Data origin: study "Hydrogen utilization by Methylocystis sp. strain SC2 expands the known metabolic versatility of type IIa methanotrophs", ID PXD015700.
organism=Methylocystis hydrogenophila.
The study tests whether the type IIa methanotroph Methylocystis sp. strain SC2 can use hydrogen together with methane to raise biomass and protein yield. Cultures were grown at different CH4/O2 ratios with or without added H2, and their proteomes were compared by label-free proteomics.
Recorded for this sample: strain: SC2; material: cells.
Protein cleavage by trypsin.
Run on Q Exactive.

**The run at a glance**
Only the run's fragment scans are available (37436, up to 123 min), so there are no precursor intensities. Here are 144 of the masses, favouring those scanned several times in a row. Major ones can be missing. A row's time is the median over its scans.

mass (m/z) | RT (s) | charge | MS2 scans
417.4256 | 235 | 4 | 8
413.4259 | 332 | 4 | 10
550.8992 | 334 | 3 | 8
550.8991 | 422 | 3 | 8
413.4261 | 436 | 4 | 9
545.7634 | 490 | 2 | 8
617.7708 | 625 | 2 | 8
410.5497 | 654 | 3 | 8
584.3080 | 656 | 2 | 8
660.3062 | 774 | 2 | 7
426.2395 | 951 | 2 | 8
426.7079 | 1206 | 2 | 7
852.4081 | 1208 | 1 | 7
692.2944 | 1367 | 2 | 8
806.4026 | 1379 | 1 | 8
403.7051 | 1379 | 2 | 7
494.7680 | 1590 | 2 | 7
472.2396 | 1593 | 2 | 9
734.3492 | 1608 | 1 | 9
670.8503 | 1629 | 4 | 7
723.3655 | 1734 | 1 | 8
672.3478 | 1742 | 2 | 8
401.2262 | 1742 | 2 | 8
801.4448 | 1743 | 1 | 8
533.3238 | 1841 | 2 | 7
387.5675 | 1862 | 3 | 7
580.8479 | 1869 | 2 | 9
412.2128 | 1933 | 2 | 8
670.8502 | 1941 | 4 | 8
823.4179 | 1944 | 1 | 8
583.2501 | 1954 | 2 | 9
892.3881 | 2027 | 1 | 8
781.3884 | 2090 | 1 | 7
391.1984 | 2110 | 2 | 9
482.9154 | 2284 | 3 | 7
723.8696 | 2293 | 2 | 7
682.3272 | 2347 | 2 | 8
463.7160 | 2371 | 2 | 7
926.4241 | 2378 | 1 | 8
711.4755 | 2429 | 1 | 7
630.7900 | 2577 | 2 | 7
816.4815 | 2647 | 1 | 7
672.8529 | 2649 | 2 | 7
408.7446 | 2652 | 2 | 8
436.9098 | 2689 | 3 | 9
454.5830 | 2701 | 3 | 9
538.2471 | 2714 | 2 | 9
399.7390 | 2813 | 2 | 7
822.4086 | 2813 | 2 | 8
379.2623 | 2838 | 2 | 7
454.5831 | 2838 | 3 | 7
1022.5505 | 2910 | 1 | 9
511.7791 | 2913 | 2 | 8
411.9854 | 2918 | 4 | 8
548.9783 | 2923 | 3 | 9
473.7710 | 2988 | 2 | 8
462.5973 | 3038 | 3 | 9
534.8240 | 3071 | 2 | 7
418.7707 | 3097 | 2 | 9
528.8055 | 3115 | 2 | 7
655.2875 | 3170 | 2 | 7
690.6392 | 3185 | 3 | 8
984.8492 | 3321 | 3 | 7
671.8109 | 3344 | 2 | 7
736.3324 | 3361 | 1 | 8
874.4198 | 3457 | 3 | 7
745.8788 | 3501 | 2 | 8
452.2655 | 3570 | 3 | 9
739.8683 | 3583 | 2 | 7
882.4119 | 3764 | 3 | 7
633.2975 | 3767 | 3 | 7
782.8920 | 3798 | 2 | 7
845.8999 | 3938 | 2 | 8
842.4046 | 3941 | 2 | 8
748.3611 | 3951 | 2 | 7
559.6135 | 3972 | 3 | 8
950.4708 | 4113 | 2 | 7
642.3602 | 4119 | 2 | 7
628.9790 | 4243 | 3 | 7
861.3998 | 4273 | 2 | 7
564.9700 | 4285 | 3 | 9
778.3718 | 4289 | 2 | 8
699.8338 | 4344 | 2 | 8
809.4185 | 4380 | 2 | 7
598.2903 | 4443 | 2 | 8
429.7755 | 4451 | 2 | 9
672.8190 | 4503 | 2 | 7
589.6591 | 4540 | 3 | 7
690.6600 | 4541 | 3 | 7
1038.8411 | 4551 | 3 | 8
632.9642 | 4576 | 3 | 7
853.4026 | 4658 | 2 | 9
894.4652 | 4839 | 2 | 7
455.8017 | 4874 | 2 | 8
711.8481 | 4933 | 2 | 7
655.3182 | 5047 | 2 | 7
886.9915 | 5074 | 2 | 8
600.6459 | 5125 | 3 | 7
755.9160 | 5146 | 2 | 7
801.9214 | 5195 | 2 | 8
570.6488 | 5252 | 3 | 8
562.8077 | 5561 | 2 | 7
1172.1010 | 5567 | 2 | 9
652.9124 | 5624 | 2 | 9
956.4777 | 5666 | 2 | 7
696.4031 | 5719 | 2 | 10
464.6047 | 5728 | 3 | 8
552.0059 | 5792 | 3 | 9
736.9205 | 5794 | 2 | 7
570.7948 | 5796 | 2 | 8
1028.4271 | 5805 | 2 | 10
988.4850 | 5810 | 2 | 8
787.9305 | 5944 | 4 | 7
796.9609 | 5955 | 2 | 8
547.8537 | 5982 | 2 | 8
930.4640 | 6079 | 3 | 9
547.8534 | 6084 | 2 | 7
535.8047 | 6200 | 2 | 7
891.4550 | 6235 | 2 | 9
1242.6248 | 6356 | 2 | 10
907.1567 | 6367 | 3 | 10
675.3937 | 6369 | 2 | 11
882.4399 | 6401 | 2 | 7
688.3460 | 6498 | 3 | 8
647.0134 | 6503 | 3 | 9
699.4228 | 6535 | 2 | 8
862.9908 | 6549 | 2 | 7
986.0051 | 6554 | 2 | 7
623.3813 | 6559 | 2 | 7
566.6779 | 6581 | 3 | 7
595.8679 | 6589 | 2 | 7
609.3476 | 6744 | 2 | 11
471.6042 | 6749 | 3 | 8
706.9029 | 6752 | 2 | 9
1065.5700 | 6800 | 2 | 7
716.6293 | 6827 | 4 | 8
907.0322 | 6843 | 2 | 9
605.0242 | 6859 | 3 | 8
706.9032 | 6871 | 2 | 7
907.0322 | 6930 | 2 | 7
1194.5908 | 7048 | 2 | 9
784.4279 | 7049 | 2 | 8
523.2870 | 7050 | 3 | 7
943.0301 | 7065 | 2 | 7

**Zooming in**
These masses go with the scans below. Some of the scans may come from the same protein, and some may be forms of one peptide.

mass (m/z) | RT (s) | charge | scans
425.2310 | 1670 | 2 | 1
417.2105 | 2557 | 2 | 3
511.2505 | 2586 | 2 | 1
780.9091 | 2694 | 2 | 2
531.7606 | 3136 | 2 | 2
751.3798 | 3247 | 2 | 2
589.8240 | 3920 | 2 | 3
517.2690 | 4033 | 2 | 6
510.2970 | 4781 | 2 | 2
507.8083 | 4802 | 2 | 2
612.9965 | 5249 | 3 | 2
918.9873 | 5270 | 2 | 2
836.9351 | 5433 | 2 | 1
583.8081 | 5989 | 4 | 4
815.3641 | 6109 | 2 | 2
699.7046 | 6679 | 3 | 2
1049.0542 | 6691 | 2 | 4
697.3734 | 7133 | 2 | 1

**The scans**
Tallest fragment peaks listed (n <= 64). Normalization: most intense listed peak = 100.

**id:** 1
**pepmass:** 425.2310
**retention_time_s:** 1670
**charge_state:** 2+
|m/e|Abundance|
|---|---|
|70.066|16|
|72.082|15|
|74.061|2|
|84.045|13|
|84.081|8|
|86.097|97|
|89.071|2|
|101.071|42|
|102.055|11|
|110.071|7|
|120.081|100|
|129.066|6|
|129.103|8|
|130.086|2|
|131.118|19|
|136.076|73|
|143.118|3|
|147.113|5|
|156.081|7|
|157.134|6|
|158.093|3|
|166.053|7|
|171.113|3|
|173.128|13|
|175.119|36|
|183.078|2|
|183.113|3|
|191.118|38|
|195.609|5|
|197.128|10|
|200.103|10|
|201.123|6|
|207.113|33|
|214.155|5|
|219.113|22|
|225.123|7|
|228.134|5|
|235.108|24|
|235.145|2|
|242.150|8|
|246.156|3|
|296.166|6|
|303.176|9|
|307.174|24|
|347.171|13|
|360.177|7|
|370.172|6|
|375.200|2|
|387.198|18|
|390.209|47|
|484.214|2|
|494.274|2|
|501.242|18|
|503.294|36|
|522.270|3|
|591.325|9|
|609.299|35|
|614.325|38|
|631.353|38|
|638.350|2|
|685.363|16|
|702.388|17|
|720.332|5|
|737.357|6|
Marked peaks: Q-NH3 immonium (84.045); L/I immonium (86.097); Q immonium (101.071); F immonium (120.081); internal GA (129.066); y1-NH3 (158.093); internal IS-CO (173.128); y1 (175.119); internal IS-H2O (183.113); a2 (191.118); y4 2+ (195.609); internal AQ (200.103); internal IS (201.123); internal QI-CO (214.155); b2 (219.113); internal QI (242.150); y2 (246.156); y3 (303.176); y6-H2O 2+ (307.174); b3 (347.171); y4 (390.209); y5 (503.294); y6-NH3 (614.325); y6 (631.353); y7-NH3 (685.363); y7 (702.388)
Putative peptide: FAQISGAR
Match probability: 0.75
Lower-ranked matches: FAQLSGAR (confidence 0.20)
Protein: Bifunctional metallophosphatase/5'-nucleotidase (F7D13_02635, A0ABX6EHT4, Methylocystis rosea)

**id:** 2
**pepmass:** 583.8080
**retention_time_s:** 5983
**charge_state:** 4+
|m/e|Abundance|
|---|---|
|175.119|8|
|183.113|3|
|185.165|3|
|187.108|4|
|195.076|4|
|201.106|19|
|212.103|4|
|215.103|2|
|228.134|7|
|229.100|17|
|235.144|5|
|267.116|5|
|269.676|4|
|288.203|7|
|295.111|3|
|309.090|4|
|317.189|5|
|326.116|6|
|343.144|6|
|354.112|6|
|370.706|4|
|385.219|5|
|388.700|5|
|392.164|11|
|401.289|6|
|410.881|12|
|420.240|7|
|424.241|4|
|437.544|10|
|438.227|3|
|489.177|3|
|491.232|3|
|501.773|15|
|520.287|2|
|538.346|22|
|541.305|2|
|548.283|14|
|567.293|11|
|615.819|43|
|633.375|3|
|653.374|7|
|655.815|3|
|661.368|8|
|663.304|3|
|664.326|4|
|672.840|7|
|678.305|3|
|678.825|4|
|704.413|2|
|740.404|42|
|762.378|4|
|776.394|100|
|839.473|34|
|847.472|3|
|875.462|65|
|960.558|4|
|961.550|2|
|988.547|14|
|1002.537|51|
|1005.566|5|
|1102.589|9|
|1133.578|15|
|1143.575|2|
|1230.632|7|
Marked peaks: no ion series assigned
Putative peptide: not identified

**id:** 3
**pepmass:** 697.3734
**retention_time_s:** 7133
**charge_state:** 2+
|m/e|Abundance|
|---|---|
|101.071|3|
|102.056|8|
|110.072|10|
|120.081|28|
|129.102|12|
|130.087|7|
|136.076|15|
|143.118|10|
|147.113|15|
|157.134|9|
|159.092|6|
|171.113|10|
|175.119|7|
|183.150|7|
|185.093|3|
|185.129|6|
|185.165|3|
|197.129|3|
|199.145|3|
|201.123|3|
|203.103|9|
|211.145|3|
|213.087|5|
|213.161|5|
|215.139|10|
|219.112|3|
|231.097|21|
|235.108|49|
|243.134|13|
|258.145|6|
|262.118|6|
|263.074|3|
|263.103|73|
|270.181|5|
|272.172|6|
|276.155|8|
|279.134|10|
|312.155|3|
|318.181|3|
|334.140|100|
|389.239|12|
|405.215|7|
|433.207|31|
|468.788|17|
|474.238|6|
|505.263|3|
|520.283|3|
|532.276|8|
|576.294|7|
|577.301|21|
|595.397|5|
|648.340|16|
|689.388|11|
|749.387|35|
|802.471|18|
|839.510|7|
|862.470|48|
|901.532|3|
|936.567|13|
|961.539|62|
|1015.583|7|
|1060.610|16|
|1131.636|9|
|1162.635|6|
Marked peaks: E immonium (102.056); F immonium (120.081); y1-H2O (129.102); y1-NH3 (130.087); internal AV-CO (143.118); y1 (147.113); internal AV (171.113); internal VL-CO (185.165); internal LT-H2O (197.129); internal VV (199.145); internal VL (213.161); internal LT (215.139); internal FA (219.112); a2 (235.108); internal IE (243.134); y2-H2O (258.145); b2 (263.103); internal AVV (270.181); y2 (276.155); internal FAV (318.181); b3 (334.140); y3 (389.239); a4 (405.215); b4 (433.207); y4 (520.283); b5 (532.276); y5 (577.301); y6 (648.340); y7 (749.387); y8 (862.470); y9 (961.539); y10 (1060.610); y11 (1131.636)
Putative peptide: DFAVVLTAGMIEK
Match probability: 0.99
Lower-ranked matches: none in contention
Protein: Alpha-amylase (F7D13_10475, A0ABX6EIE3, Methylocystis rosea)

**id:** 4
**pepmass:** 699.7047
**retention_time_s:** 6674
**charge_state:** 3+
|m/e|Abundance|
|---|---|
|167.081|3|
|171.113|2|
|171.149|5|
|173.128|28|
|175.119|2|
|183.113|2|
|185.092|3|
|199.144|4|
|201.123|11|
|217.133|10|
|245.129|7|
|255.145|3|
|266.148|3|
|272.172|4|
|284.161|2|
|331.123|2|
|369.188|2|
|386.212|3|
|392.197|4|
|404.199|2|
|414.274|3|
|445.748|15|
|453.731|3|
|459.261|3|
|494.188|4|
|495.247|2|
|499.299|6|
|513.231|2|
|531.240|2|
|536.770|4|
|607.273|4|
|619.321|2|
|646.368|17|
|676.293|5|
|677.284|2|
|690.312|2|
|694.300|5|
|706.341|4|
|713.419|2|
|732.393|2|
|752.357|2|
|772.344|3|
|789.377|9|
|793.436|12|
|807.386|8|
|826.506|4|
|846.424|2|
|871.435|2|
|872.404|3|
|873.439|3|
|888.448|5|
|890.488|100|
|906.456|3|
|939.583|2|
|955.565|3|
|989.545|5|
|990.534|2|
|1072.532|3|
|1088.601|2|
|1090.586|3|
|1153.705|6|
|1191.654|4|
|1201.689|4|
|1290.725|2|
Marked peaks: a2 (173.128); y1 (175.119); b2-H2O (183.113); b2 (201.123); internal PF-CO (217.133); internal PF (245.129); y2-NH3 (255.145); y2 (272.172); internal SNE (331.123); y3-NH3 (369.188); y3 (386.212); internal PFF (392.197); y7 2+ (445.748); internal SNEY (494.188); y4 (499.299); b5-H2O (513.231); b5 (531.240); internal PFFLN (619.321); y5 (646.368); b6-H2O (676.293); b6-NH3 (677.284); b6 (694.300); b7-H2O (789.377); y6 (793.436); b7 (807.386); b8-H2O (888.448); y7 (890.488); b8 (906.456); y10 (1191.654); y11 (1290.725)
Putative peptide: TVSNEYIVTTVPFFLNPR
Match probability: 0.99
Lower-ranked matches: none in contention
Protein: Alpha-amylase (F7D13_10475, A0ABX6EIE3, Methylocystis rosea)

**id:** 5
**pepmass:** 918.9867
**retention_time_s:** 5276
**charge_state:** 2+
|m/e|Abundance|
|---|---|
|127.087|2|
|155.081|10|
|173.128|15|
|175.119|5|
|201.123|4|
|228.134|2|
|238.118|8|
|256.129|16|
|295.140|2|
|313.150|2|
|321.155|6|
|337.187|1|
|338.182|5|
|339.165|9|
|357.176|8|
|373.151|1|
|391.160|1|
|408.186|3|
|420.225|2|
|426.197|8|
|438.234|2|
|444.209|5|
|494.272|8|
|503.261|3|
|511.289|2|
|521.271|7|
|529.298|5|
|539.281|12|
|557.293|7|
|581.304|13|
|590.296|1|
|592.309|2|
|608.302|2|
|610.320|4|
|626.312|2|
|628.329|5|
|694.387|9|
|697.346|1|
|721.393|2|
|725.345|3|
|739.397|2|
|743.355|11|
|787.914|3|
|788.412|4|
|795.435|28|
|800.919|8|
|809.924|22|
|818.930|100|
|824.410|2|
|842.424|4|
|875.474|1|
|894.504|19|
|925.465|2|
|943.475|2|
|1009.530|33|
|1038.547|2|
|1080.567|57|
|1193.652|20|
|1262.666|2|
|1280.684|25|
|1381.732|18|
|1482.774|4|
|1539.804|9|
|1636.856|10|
Marked peaks: internal PG-CO (127.087); internal PG (155.081); a2 (173.128); y1 (175.119); b2 (201.123); internal PGT-H2O (238.118); internal PGT (256.129); y2-NH3 (321.155); b4-H2O (337.187); y2 (338.182); internal PGTT (357.176); y3-NH3 (420.225); b5-H2O (438.234); internal PGTTS (444.209); y4 (494.272); a6 (529.298); b6-H2O (539.281); b6 (557.293); y5 (581.304); b7-H2O (626.312); y6 (694.387); b8-H2O (739.397); y7 (795.435); y16-H2O 2+ (809.924); y16 2+ (818.930); y17 2+ (875.474); y8 (894.504); b10-H2O (925.465); b10 (943.475); y9 (1009.530); y10 (1080.567); y11 (1193.652); y12-H2O (1262.666); y12 (1280.684); y13 (1381.732); y14 (1482.774); y15 (1539.804); y16 (1636.856)
Putative peptide: SLPGTTSLADVTLSGVYR
Match probability: 0.99
Lower-ranked matches: none in contention
Protein: Alpha-amylase (F7D13_10475, A0ABX6EIE3, Methylocystis rosea)

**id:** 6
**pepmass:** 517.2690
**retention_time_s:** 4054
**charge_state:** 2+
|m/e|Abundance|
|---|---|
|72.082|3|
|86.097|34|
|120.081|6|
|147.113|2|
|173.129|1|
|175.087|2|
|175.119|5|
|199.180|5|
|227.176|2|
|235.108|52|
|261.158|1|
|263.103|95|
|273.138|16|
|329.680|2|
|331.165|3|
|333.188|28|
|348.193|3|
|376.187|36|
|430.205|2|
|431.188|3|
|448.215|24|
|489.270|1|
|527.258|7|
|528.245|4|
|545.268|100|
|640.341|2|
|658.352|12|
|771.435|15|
Marked peaks: L/I immonium (86.097); F immonium (120.081); y1 (175.119); internal LL-CO (199.180); internal LL (227.176); a2 (235.108); internal FL (261.158); b2 (263.103); y5 2+ (273.138); y6 2+ (329.680); y3 (333.188); a3 (348.193); b3 (376.187); y4-H2O (430.205); y4-NH3 (431.188); y4 (448.215); b4 (489.270); y5-H2O (527.258); y5-NH3 (528.245); y5 (545.268); y6-H2O (640.341); y6 (658.352); y7 (771.435)
Putative peptide: DFLLPDGTR
Match probability: 0.99
Lower-ranked matches: none in contention
Protein: Alpha-amylase (F7D13_10475, A0ABX6EIE3, Methylocystis rosea)

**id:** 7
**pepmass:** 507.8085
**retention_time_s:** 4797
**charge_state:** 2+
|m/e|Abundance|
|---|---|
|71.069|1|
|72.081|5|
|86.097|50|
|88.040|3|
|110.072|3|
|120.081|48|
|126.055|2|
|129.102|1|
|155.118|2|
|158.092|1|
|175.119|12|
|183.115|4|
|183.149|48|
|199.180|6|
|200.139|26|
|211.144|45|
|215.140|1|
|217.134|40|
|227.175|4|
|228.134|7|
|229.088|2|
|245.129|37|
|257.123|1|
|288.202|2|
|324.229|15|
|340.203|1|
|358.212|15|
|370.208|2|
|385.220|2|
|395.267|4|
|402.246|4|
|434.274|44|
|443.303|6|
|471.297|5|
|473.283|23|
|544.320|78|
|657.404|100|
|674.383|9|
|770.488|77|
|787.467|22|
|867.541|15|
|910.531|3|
Marked peaks: L/I immonium (86.097); F immonium (120.081); y1-NH3 (158.092); y1 (175.119); internal PL-CO (183.149); internal LL-CO (199.180); internal NL-CO (200.139); internal PL (211.144); a2 (217.134); internal LL (227.175); internal NL (228.134); b2 (245.129); internal AAN (257.123); y2 (288.202); internal PLL (324.229); b3-H2O (340.203); b3 (358.212); internal LAAN (370.208); y3-NH3 (385.220); internal PLLA (395.267); y3 (402.246); y8 2+ (434.274); a4 (443.303); b4 (471.297); y4 (473.283); y5 (544.320); y6 (657.404); y7 (770.488); y8 (867.541)
Putative peptide: FPLLAANLR
Match probability: 0.99
Lower-ranked matches: none in contention
Protein: Bifunctional metallophosphatase/5'-nucleotidase (F7D13_02635, A0ABX6EHT4, Methylocystis rosea)

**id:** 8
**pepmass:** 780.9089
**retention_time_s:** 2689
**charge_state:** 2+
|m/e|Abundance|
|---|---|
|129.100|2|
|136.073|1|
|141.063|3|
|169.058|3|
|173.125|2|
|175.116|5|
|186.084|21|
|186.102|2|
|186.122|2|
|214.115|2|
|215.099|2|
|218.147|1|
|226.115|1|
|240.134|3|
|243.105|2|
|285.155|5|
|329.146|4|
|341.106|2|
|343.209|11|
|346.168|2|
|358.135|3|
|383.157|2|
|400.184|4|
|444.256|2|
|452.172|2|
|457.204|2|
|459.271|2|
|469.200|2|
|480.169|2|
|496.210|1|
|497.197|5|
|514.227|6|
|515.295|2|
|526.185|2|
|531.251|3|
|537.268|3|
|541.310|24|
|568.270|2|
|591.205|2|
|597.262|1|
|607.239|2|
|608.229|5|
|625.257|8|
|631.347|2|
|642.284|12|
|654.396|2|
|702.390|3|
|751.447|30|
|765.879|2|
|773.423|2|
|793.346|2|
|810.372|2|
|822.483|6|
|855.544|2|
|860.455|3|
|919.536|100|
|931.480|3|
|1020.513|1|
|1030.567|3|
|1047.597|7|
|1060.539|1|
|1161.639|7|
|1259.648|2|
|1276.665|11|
Marked peaks: b3 (285.155); internal NVD (329.146); y3 (343.209); internal DNQ (358.135); b4-NH3 (383.157); b4 (400.184); y4 (444.256); internal VDNQ (457.204); b5-H2O (496.210); b5-NH3 (497.197); b5 (514.227); y10-H2O 2+ (515.295); y5 (541.310); b6-NH3 (625.257); b6 (642.284); y6 (654.396); y7 (751.447); b8-NH3 (793.346); b8 (810.372); y8 (822.483); y9 (919.536); b10 (1020.513); y10-NH3 (1030.567); y10 (1047.597); y11 (1161.639); y12-NH3 (1259.648); y12 (1276.665)
Putative peptide: ANVDNQPAPLPTPAR
Match probability: 0.99
Lower-ranked matches: none in contention
Protein: FecR protein domain-containing protein (EHO51_07990, A0A3G8M4U6, Methylocystis rosea)

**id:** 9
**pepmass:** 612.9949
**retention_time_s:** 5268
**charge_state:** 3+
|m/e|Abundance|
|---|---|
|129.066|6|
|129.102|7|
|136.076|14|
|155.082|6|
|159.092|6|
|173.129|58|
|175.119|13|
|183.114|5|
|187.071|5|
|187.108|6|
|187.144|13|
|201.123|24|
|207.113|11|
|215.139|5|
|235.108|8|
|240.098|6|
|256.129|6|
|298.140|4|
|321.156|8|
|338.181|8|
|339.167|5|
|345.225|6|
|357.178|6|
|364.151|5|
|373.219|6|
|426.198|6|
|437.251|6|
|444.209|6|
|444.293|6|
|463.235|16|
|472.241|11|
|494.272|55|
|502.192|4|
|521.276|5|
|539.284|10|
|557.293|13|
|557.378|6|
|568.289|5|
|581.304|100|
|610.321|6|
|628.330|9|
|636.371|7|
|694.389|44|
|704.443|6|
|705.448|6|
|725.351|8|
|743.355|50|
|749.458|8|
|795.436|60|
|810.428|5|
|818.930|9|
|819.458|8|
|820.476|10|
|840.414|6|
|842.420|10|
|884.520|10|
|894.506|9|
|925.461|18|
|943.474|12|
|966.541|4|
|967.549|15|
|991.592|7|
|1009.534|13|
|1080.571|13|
Same neutral mass as scan 5, in a different charge state and at about the same time. Shared peaks include scan 5's y4, y5, y6, y7, y8, y9, y10 and y16 2+.
Marked peaks: Y immonium (136.076); internal PG (155.082); a2 (173.129); y1 (175.119); b2-H2O (183.114); internal AD (187.071); internal TL-CO (187.144); b2 (201.123); internal TL (215.139); internal PGT (256.129); y2-NH3 (321.156); y2 (338.181); internal PGTT (357.178); y3 (437.251); internal PGTTS (444.209); y4 (494.272); b6-H2O (539.284); b6 (557.293); y5 (581.304); y6 (694.389); y7 (795.436); b9-H2O (810.428); y16 2+ (818.930); y8 (894.506); b10-H2O (925.461); b10 (943.474); y9 (1009.534); y10 (1080.571)
Putative peptide: SLPGTTSLADVTLSGVYR
Match probability: 0.99
Lower-ranked matches: none in contention
Protein: Alpha-amylase (F7D13_10475, A0ABX6EIE3, Methylocystis rosea)

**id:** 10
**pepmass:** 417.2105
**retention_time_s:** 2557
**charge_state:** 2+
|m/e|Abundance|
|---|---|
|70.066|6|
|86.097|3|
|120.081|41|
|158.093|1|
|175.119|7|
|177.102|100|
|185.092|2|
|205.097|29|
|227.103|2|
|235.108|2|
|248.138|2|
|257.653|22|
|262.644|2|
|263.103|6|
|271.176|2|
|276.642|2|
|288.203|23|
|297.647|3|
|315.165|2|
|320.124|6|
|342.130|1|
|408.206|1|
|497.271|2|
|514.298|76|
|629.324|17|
Marked peaks: P immonium (70.066); L/I immonium (86.097); F immonium (120.081); y1-NH3 (158.093); y1 (175.119); a2 (177.102); b2 (205.097); internal PE (227.103); internal FD-CO (235.108); y4 2+ (257.653); internal FD (263.103); y2-NH3 (271.176); y2 (288.203); y5 2+ (315.165); b3 (320.124); internal DPE (342.130); precursor-H2O 2+ (408.206); y4-NH3 (497.271); y4 (514.298); y5 (629.324)
Putative peptide: GFDPEIR
Match probability: 0.95
Lower-ranked matches: none in contention
Protein: Alpha-amylase (F7D13_10475, A0ABX6EIE3, Methylocystis rosea)

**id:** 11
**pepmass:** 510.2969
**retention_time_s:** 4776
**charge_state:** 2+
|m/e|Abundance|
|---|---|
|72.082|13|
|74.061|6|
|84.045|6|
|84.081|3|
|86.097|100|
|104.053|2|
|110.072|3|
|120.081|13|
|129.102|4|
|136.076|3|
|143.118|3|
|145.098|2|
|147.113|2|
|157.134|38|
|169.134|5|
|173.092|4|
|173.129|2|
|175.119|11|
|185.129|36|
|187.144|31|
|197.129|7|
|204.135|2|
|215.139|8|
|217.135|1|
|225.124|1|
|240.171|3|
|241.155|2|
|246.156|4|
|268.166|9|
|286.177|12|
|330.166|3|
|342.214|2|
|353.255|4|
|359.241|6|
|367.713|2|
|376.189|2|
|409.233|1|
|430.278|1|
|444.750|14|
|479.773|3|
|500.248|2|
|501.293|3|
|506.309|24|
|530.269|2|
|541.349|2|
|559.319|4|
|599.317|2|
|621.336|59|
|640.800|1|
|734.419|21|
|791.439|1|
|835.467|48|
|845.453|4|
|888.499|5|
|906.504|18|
Marked peaks: T immonium (74.061); L/I immonium (86.097); F immonium (120.081); internal AT-CO (145.098); a2 (157.134); internal AT (173.092); y1 (175.119); b2 (185.129); internal TI-CO (187.144); internal TI-H2O (197.129); internal TI (215.139); y2 (246.156); b3-H2O (268.166); b3 (286.177); internal TID (330.166); y3-NH3 (342.214); y3 (359.241); y6 2+ (367.713); internal IDF (376.189); y7-H2O 2+ (409.233); y8-H2O 2+ (444.750); precursor-H2O 2+ (501.293); y4 (506.309); y5 (621.336); y6 (734.419); y7 (835.467); y8-H2O (888.499); y8 (906.504)
Putative peptide: LATIDFLAR
Match probability: 0.99
Lower-ranked matches: none in contention
Protein: Bifunctional metallophosphatase/5'-nucleotidase (F7D13_02635, A0ABX6EHT4, Methylocystis rosea)

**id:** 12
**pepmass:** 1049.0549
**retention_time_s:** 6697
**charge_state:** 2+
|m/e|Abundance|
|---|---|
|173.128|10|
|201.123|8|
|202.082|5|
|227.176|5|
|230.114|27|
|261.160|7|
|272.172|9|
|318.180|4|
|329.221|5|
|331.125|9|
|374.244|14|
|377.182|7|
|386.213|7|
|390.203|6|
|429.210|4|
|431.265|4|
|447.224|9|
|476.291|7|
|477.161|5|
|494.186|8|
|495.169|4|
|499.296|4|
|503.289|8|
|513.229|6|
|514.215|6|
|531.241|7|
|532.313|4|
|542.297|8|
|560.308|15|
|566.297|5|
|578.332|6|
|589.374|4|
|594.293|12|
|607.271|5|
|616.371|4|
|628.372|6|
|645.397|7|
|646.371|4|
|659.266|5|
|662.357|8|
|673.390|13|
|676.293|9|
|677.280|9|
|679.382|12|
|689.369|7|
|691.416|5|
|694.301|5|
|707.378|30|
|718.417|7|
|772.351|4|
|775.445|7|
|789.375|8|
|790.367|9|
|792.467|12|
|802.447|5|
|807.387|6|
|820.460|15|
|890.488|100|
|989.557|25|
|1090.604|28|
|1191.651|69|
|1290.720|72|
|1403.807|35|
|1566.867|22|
Same neutral mass as scan 4, in a different charge state and at about the same time. Shared peaks include scan 4's b7, y2, y3, y4, y5, y7, y10 and y11.
Marked peaks: a2 (173.128); b2 (201.123); internal SN (202.082); internal FL (261.160); y2 (272.172); internal SNE (331.125); y3 (386.213); internal SNEY (494.186); y4 (499.296); b5-H2O (513.229); b5-NH3 (514.215); b5 (531.241); y5 (646.371); b6-H2O (676.293); b6-NH3 (677.280); b6 (694.301); b7-H2O (789.375); b7-NH3 (790.367); b7 (807.387); y7 (890.488); y8 (989.557); y9 (1090.604); y10 (1191.651); y11 (1290.720); y12 (1403.807); y13 (1566.867)
Putative peptide: TVSNEYIVTTVPFFLNPR
Match probability: 0.99
Lower-ranked matches: none in contention
Protein: Alpha-amylase (F7D13_10475, A0ABX6EIE3, Methylocystis rosea)

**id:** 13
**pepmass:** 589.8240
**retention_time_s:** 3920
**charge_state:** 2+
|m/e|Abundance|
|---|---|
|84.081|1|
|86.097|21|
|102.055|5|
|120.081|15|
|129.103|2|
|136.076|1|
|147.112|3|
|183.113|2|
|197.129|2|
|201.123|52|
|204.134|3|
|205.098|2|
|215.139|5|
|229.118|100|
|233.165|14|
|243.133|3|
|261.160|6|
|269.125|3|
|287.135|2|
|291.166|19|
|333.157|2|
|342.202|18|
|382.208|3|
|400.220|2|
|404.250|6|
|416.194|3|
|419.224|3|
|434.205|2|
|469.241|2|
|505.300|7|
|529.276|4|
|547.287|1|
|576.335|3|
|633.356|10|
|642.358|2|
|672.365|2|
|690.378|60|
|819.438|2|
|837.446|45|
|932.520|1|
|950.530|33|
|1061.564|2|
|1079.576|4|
Marked peaks: no ion series assigned
Putative peptide: none found

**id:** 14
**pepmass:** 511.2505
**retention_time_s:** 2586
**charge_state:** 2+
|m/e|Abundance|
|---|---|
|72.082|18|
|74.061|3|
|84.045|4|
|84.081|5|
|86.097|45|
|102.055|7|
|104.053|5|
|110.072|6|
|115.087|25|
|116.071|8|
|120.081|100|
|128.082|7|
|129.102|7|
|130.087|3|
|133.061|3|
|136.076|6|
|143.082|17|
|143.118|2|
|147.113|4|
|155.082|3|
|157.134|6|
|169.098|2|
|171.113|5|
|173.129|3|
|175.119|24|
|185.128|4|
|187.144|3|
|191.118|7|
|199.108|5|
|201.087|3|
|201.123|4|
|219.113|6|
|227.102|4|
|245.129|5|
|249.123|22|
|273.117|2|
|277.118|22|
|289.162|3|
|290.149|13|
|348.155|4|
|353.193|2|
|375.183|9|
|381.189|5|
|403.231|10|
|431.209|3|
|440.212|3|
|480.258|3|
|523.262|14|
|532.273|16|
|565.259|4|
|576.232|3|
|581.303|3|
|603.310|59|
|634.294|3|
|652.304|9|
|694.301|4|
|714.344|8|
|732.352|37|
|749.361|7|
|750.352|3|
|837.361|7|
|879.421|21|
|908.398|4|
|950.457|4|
Marked peaks: E-H2O immonium (84.045); L/I immonium (86.097); E immonium (102.055); a2 (115.087); F immonium (120.081); b2 (143.082); y1 (175.119); internal AF-CO (191.118); internal EA (201.087); internal AF (219.113); internal FE-CO (249.123); y2-NH3 (273.117); internal FE (277.118); b3 (290.149); internal AFE (348.155); y3 (403.231); y7-H2O 2+ (431.209); y7 2+ (440.212); y4 (532.273); y5 (603.310); b7-H2O (714.344); b7 (732.352); y7 (879.421); y8 (950.457)
Putative peptide: AAFEAEIDR
Match probability: 0.99
Lower-ranked matches: none in contention
Protein: Uncharacterized protein (F7D13_08705, A0ABX6EJB8, Methylocystis rosea)
Likely co-fragmented peptide: VSGHVTISPEGSGFR, 3+, precursor 510.59. Ions: b4 (381.189); b5 (480.258); y5 (523.262); b6 (581.303); y6 (652.304); y7 (749.361)

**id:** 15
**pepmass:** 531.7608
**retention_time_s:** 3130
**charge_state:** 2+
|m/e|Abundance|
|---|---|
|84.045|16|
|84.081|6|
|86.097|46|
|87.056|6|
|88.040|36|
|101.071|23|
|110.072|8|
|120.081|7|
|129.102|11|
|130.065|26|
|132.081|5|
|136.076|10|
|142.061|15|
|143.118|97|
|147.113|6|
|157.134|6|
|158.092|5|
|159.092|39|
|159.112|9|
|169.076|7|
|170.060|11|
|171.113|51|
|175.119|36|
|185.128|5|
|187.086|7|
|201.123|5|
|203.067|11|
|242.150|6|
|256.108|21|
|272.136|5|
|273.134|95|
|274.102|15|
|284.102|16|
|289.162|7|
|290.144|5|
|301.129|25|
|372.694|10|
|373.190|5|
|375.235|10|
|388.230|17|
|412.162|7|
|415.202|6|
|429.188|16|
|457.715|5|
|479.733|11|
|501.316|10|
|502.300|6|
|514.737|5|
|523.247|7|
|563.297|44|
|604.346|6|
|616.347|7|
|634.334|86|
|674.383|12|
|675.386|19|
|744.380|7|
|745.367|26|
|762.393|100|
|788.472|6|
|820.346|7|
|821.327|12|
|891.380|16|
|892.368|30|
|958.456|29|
Marked peaks: Q-NH3 immonium (84.045); L/I immonium (86.097); a1 (87.056); Q immonium (101.071); y1-NH3 (158.092); W immonium (159.092); y1 (175.119); internal SL (201.123); a2 (273.134); b2-NH3 (284.102); b2 (301.129); y7-H2O 2+ (372.694); y7-NH3 2+ (373.190); y3 (375.235); b3-NH3 (412.162); b3 (429.188); precursor-NH3 2+ (523.247); y5 (563.297); y6 (634.334); y7-H2O (744.380); y7-NH3 (745.367); y7 (762.393)
Putative peptide: NWQAGMSLR
Match probability: 0.99
Lower-ranked matches: none in contention
Protein: Alpha-amylase (F7D13_10475, A0ABX6EIE3, Methylocystis rosea)

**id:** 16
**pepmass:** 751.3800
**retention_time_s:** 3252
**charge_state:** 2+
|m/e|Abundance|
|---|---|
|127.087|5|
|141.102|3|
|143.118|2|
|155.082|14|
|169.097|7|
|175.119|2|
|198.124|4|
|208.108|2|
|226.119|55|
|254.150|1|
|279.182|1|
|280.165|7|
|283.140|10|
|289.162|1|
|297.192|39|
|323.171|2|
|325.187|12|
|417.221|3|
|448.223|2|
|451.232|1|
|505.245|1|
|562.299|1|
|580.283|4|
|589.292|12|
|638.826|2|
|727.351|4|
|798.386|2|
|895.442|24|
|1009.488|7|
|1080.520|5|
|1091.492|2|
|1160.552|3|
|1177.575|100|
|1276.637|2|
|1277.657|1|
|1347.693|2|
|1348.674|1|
Marked peaks: a2 (127.087); internal PA-CO (141.102); b2 (155.082); internal PA (169.097); y1 (175.119); a3 (198.124); b3-H2O (208.108); b3 (226.119); internal PAN (283.140); a4 (297.192); b4 (325.187); y4 (417.221); y8 2+ (448.223); internal PANPA (451.232); y9 2+ (505.245); y5 (580.283); y11 2+ (589.292); y12 2+ (638.826); y6 (727.351); y7 (798.386); y8 (895.442); y9 (1009.488); y10 (1080.520); y11-NH3 (1160.552); y11 (1177.575); y12 (1276.637)
Putative peptide: GPAVPANPAFYGGQR
Match probability: 0.99
Lower-ranked matches: none in contention
Protein: Alpha-amylase (F7D13_10475, A0ABX6EIE3, Methylocystis rosea)

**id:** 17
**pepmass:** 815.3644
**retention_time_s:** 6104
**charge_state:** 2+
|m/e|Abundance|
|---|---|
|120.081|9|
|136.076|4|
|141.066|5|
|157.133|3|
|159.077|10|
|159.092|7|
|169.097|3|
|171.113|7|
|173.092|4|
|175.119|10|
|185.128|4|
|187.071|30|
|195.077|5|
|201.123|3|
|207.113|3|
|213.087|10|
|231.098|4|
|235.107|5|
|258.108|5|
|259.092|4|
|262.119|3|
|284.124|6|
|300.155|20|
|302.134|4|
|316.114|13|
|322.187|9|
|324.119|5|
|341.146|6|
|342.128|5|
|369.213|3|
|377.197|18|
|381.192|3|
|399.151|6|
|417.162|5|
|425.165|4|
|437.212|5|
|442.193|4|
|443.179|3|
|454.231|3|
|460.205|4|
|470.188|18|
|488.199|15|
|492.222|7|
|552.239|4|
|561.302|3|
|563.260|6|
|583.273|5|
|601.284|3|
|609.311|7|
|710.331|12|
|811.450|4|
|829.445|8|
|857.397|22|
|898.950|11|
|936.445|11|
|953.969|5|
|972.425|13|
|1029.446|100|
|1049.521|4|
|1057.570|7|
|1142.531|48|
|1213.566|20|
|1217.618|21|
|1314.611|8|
Marked peaks: F immonium (120.081); internal AI-CO (157.133); a2 (159.077); internal IG (171.113); internal TA (173.092); y1 (175.119); internal AI (185.128); b2 (187.071); internal ET-H2O (213.087); internal ET (231.098); internal ADA (258.108); internal EE (259.092); internal ETA-H2O (284.124); internal ETA (302.134); b3 (316.114); y3 (377.197); b4-H2O (399.151); b4 (417.162); a5 (460.205); b5-H2O (470.188); b5 (488.199); y4 (492.222); y5 (563.260); b6-H2O (583.273); b6 (601.284); y6 (710.331); y7 (857.397); y8 (972.425); y9 (1029.446); y10 (1142.531); y11 (1213.566); y12 (1314.611)
Putative peptide: GEETAIGDFFADAMR
Match probability: 0.99
Lower-ranked matches: none in contention
Protein: Bifunctional metallophosphatase/5'-nucleotidase (F7D13_02635, A0ABX6EHT4, Methylocystis rosea)

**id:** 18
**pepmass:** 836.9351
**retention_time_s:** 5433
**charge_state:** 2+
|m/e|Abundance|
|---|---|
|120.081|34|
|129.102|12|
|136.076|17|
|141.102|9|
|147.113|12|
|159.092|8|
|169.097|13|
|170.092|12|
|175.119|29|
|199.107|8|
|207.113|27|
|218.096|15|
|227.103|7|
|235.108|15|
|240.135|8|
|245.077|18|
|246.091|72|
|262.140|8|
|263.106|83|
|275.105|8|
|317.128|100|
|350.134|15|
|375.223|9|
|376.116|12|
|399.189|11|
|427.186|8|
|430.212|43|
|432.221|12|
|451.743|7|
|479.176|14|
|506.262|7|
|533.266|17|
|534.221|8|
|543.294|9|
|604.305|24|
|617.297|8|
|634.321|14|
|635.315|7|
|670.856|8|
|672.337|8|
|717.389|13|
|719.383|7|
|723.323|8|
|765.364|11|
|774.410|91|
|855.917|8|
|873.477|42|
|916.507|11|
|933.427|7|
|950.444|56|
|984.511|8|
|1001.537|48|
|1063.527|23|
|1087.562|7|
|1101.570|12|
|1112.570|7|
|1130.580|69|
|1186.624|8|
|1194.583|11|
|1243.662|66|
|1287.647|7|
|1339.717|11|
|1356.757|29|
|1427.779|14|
Marked peaks: no ion series assigned
Putative peptide: none found

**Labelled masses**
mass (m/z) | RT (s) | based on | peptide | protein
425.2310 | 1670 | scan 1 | FAQISGAR (I or L uncertain) | Bifunctional metallophosphatase/5'-nucleotidase (A0ABX6EHT4)
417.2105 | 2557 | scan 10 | GFDPEIR | Alpha-amylase (A0ABX6EIE3)
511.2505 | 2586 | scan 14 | AAFEAEIDR | Uncharacterized protein (A0ABX6EJB8)
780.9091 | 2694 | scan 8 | ANVDNQPAPLPTPAR | FecR protein domain-containing protein (A0A3G8M4U6)
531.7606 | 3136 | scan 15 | NWQAGMSLR | Alpha-amylase (A0ABX6EIE3)
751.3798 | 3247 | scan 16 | GPAVPANPAFYGGQR | Alpha-amylase (A0ABX6EIE3)
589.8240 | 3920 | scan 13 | not assigned | -
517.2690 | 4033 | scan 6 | DFLLPDGTR | Alpha-amylase (A0ABX6EIE3)
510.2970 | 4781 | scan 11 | LATIDFLAR | Bifunctional metallophosphatase/5'-nucleotidase (A0ABX6EHT4)
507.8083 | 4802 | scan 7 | FPLLAANLR | Bifunctional metallophosphatase/5'-nucleotidase (A0ABX6EHT4)
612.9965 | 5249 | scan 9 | SLPGTTSLADVTLSGVYR | Alpha-amylase (A0ABX6EIE3)
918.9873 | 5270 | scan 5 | SLPGTTSLADVTLSGVYR | Alpha-amylase (A0ABX6EIE3)
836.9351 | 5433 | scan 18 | not assigned | -
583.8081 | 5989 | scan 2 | not assigned | -
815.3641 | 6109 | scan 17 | GEETAIGDFFADAMR | Bifunctional metallophosphatase/5'-nucleotidase (A0ABX6EHT4)
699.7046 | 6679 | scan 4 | TVSNEYIVTTVPFFLNPR | Alpha-amylase (A0ABX6EIE3)
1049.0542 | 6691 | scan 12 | TVSNEYIVTTVPFFLNPR | Alpha-amylase (A0ABX6EIE3)
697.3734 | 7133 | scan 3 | DFAVVLTAGMIEK | Alpha-amylase (A0ABX6EIE3)

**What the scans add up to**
- Scans 1, 7, 11 and 17: 4 peptides of Bifunctional metallophosphatase/5'-nucleotidase (F7D13_02635, A0ABX6EHT4, Methylocystis rosea). These scans cover residues 129-137, 324-338, 408-415 and 446-454 of its 502 residues.
- Scans 3, 4, 5, 6, 9, 10, 12, 15 and 16: 7 peptides of Alpha-amylase (F7D13_10475, A0ABX6EIE3, Methylocystis rosea). These scans cover residues 117-134, 160-172, 191-208, 236-244, 352-373 and 414-422 of its 425 residues.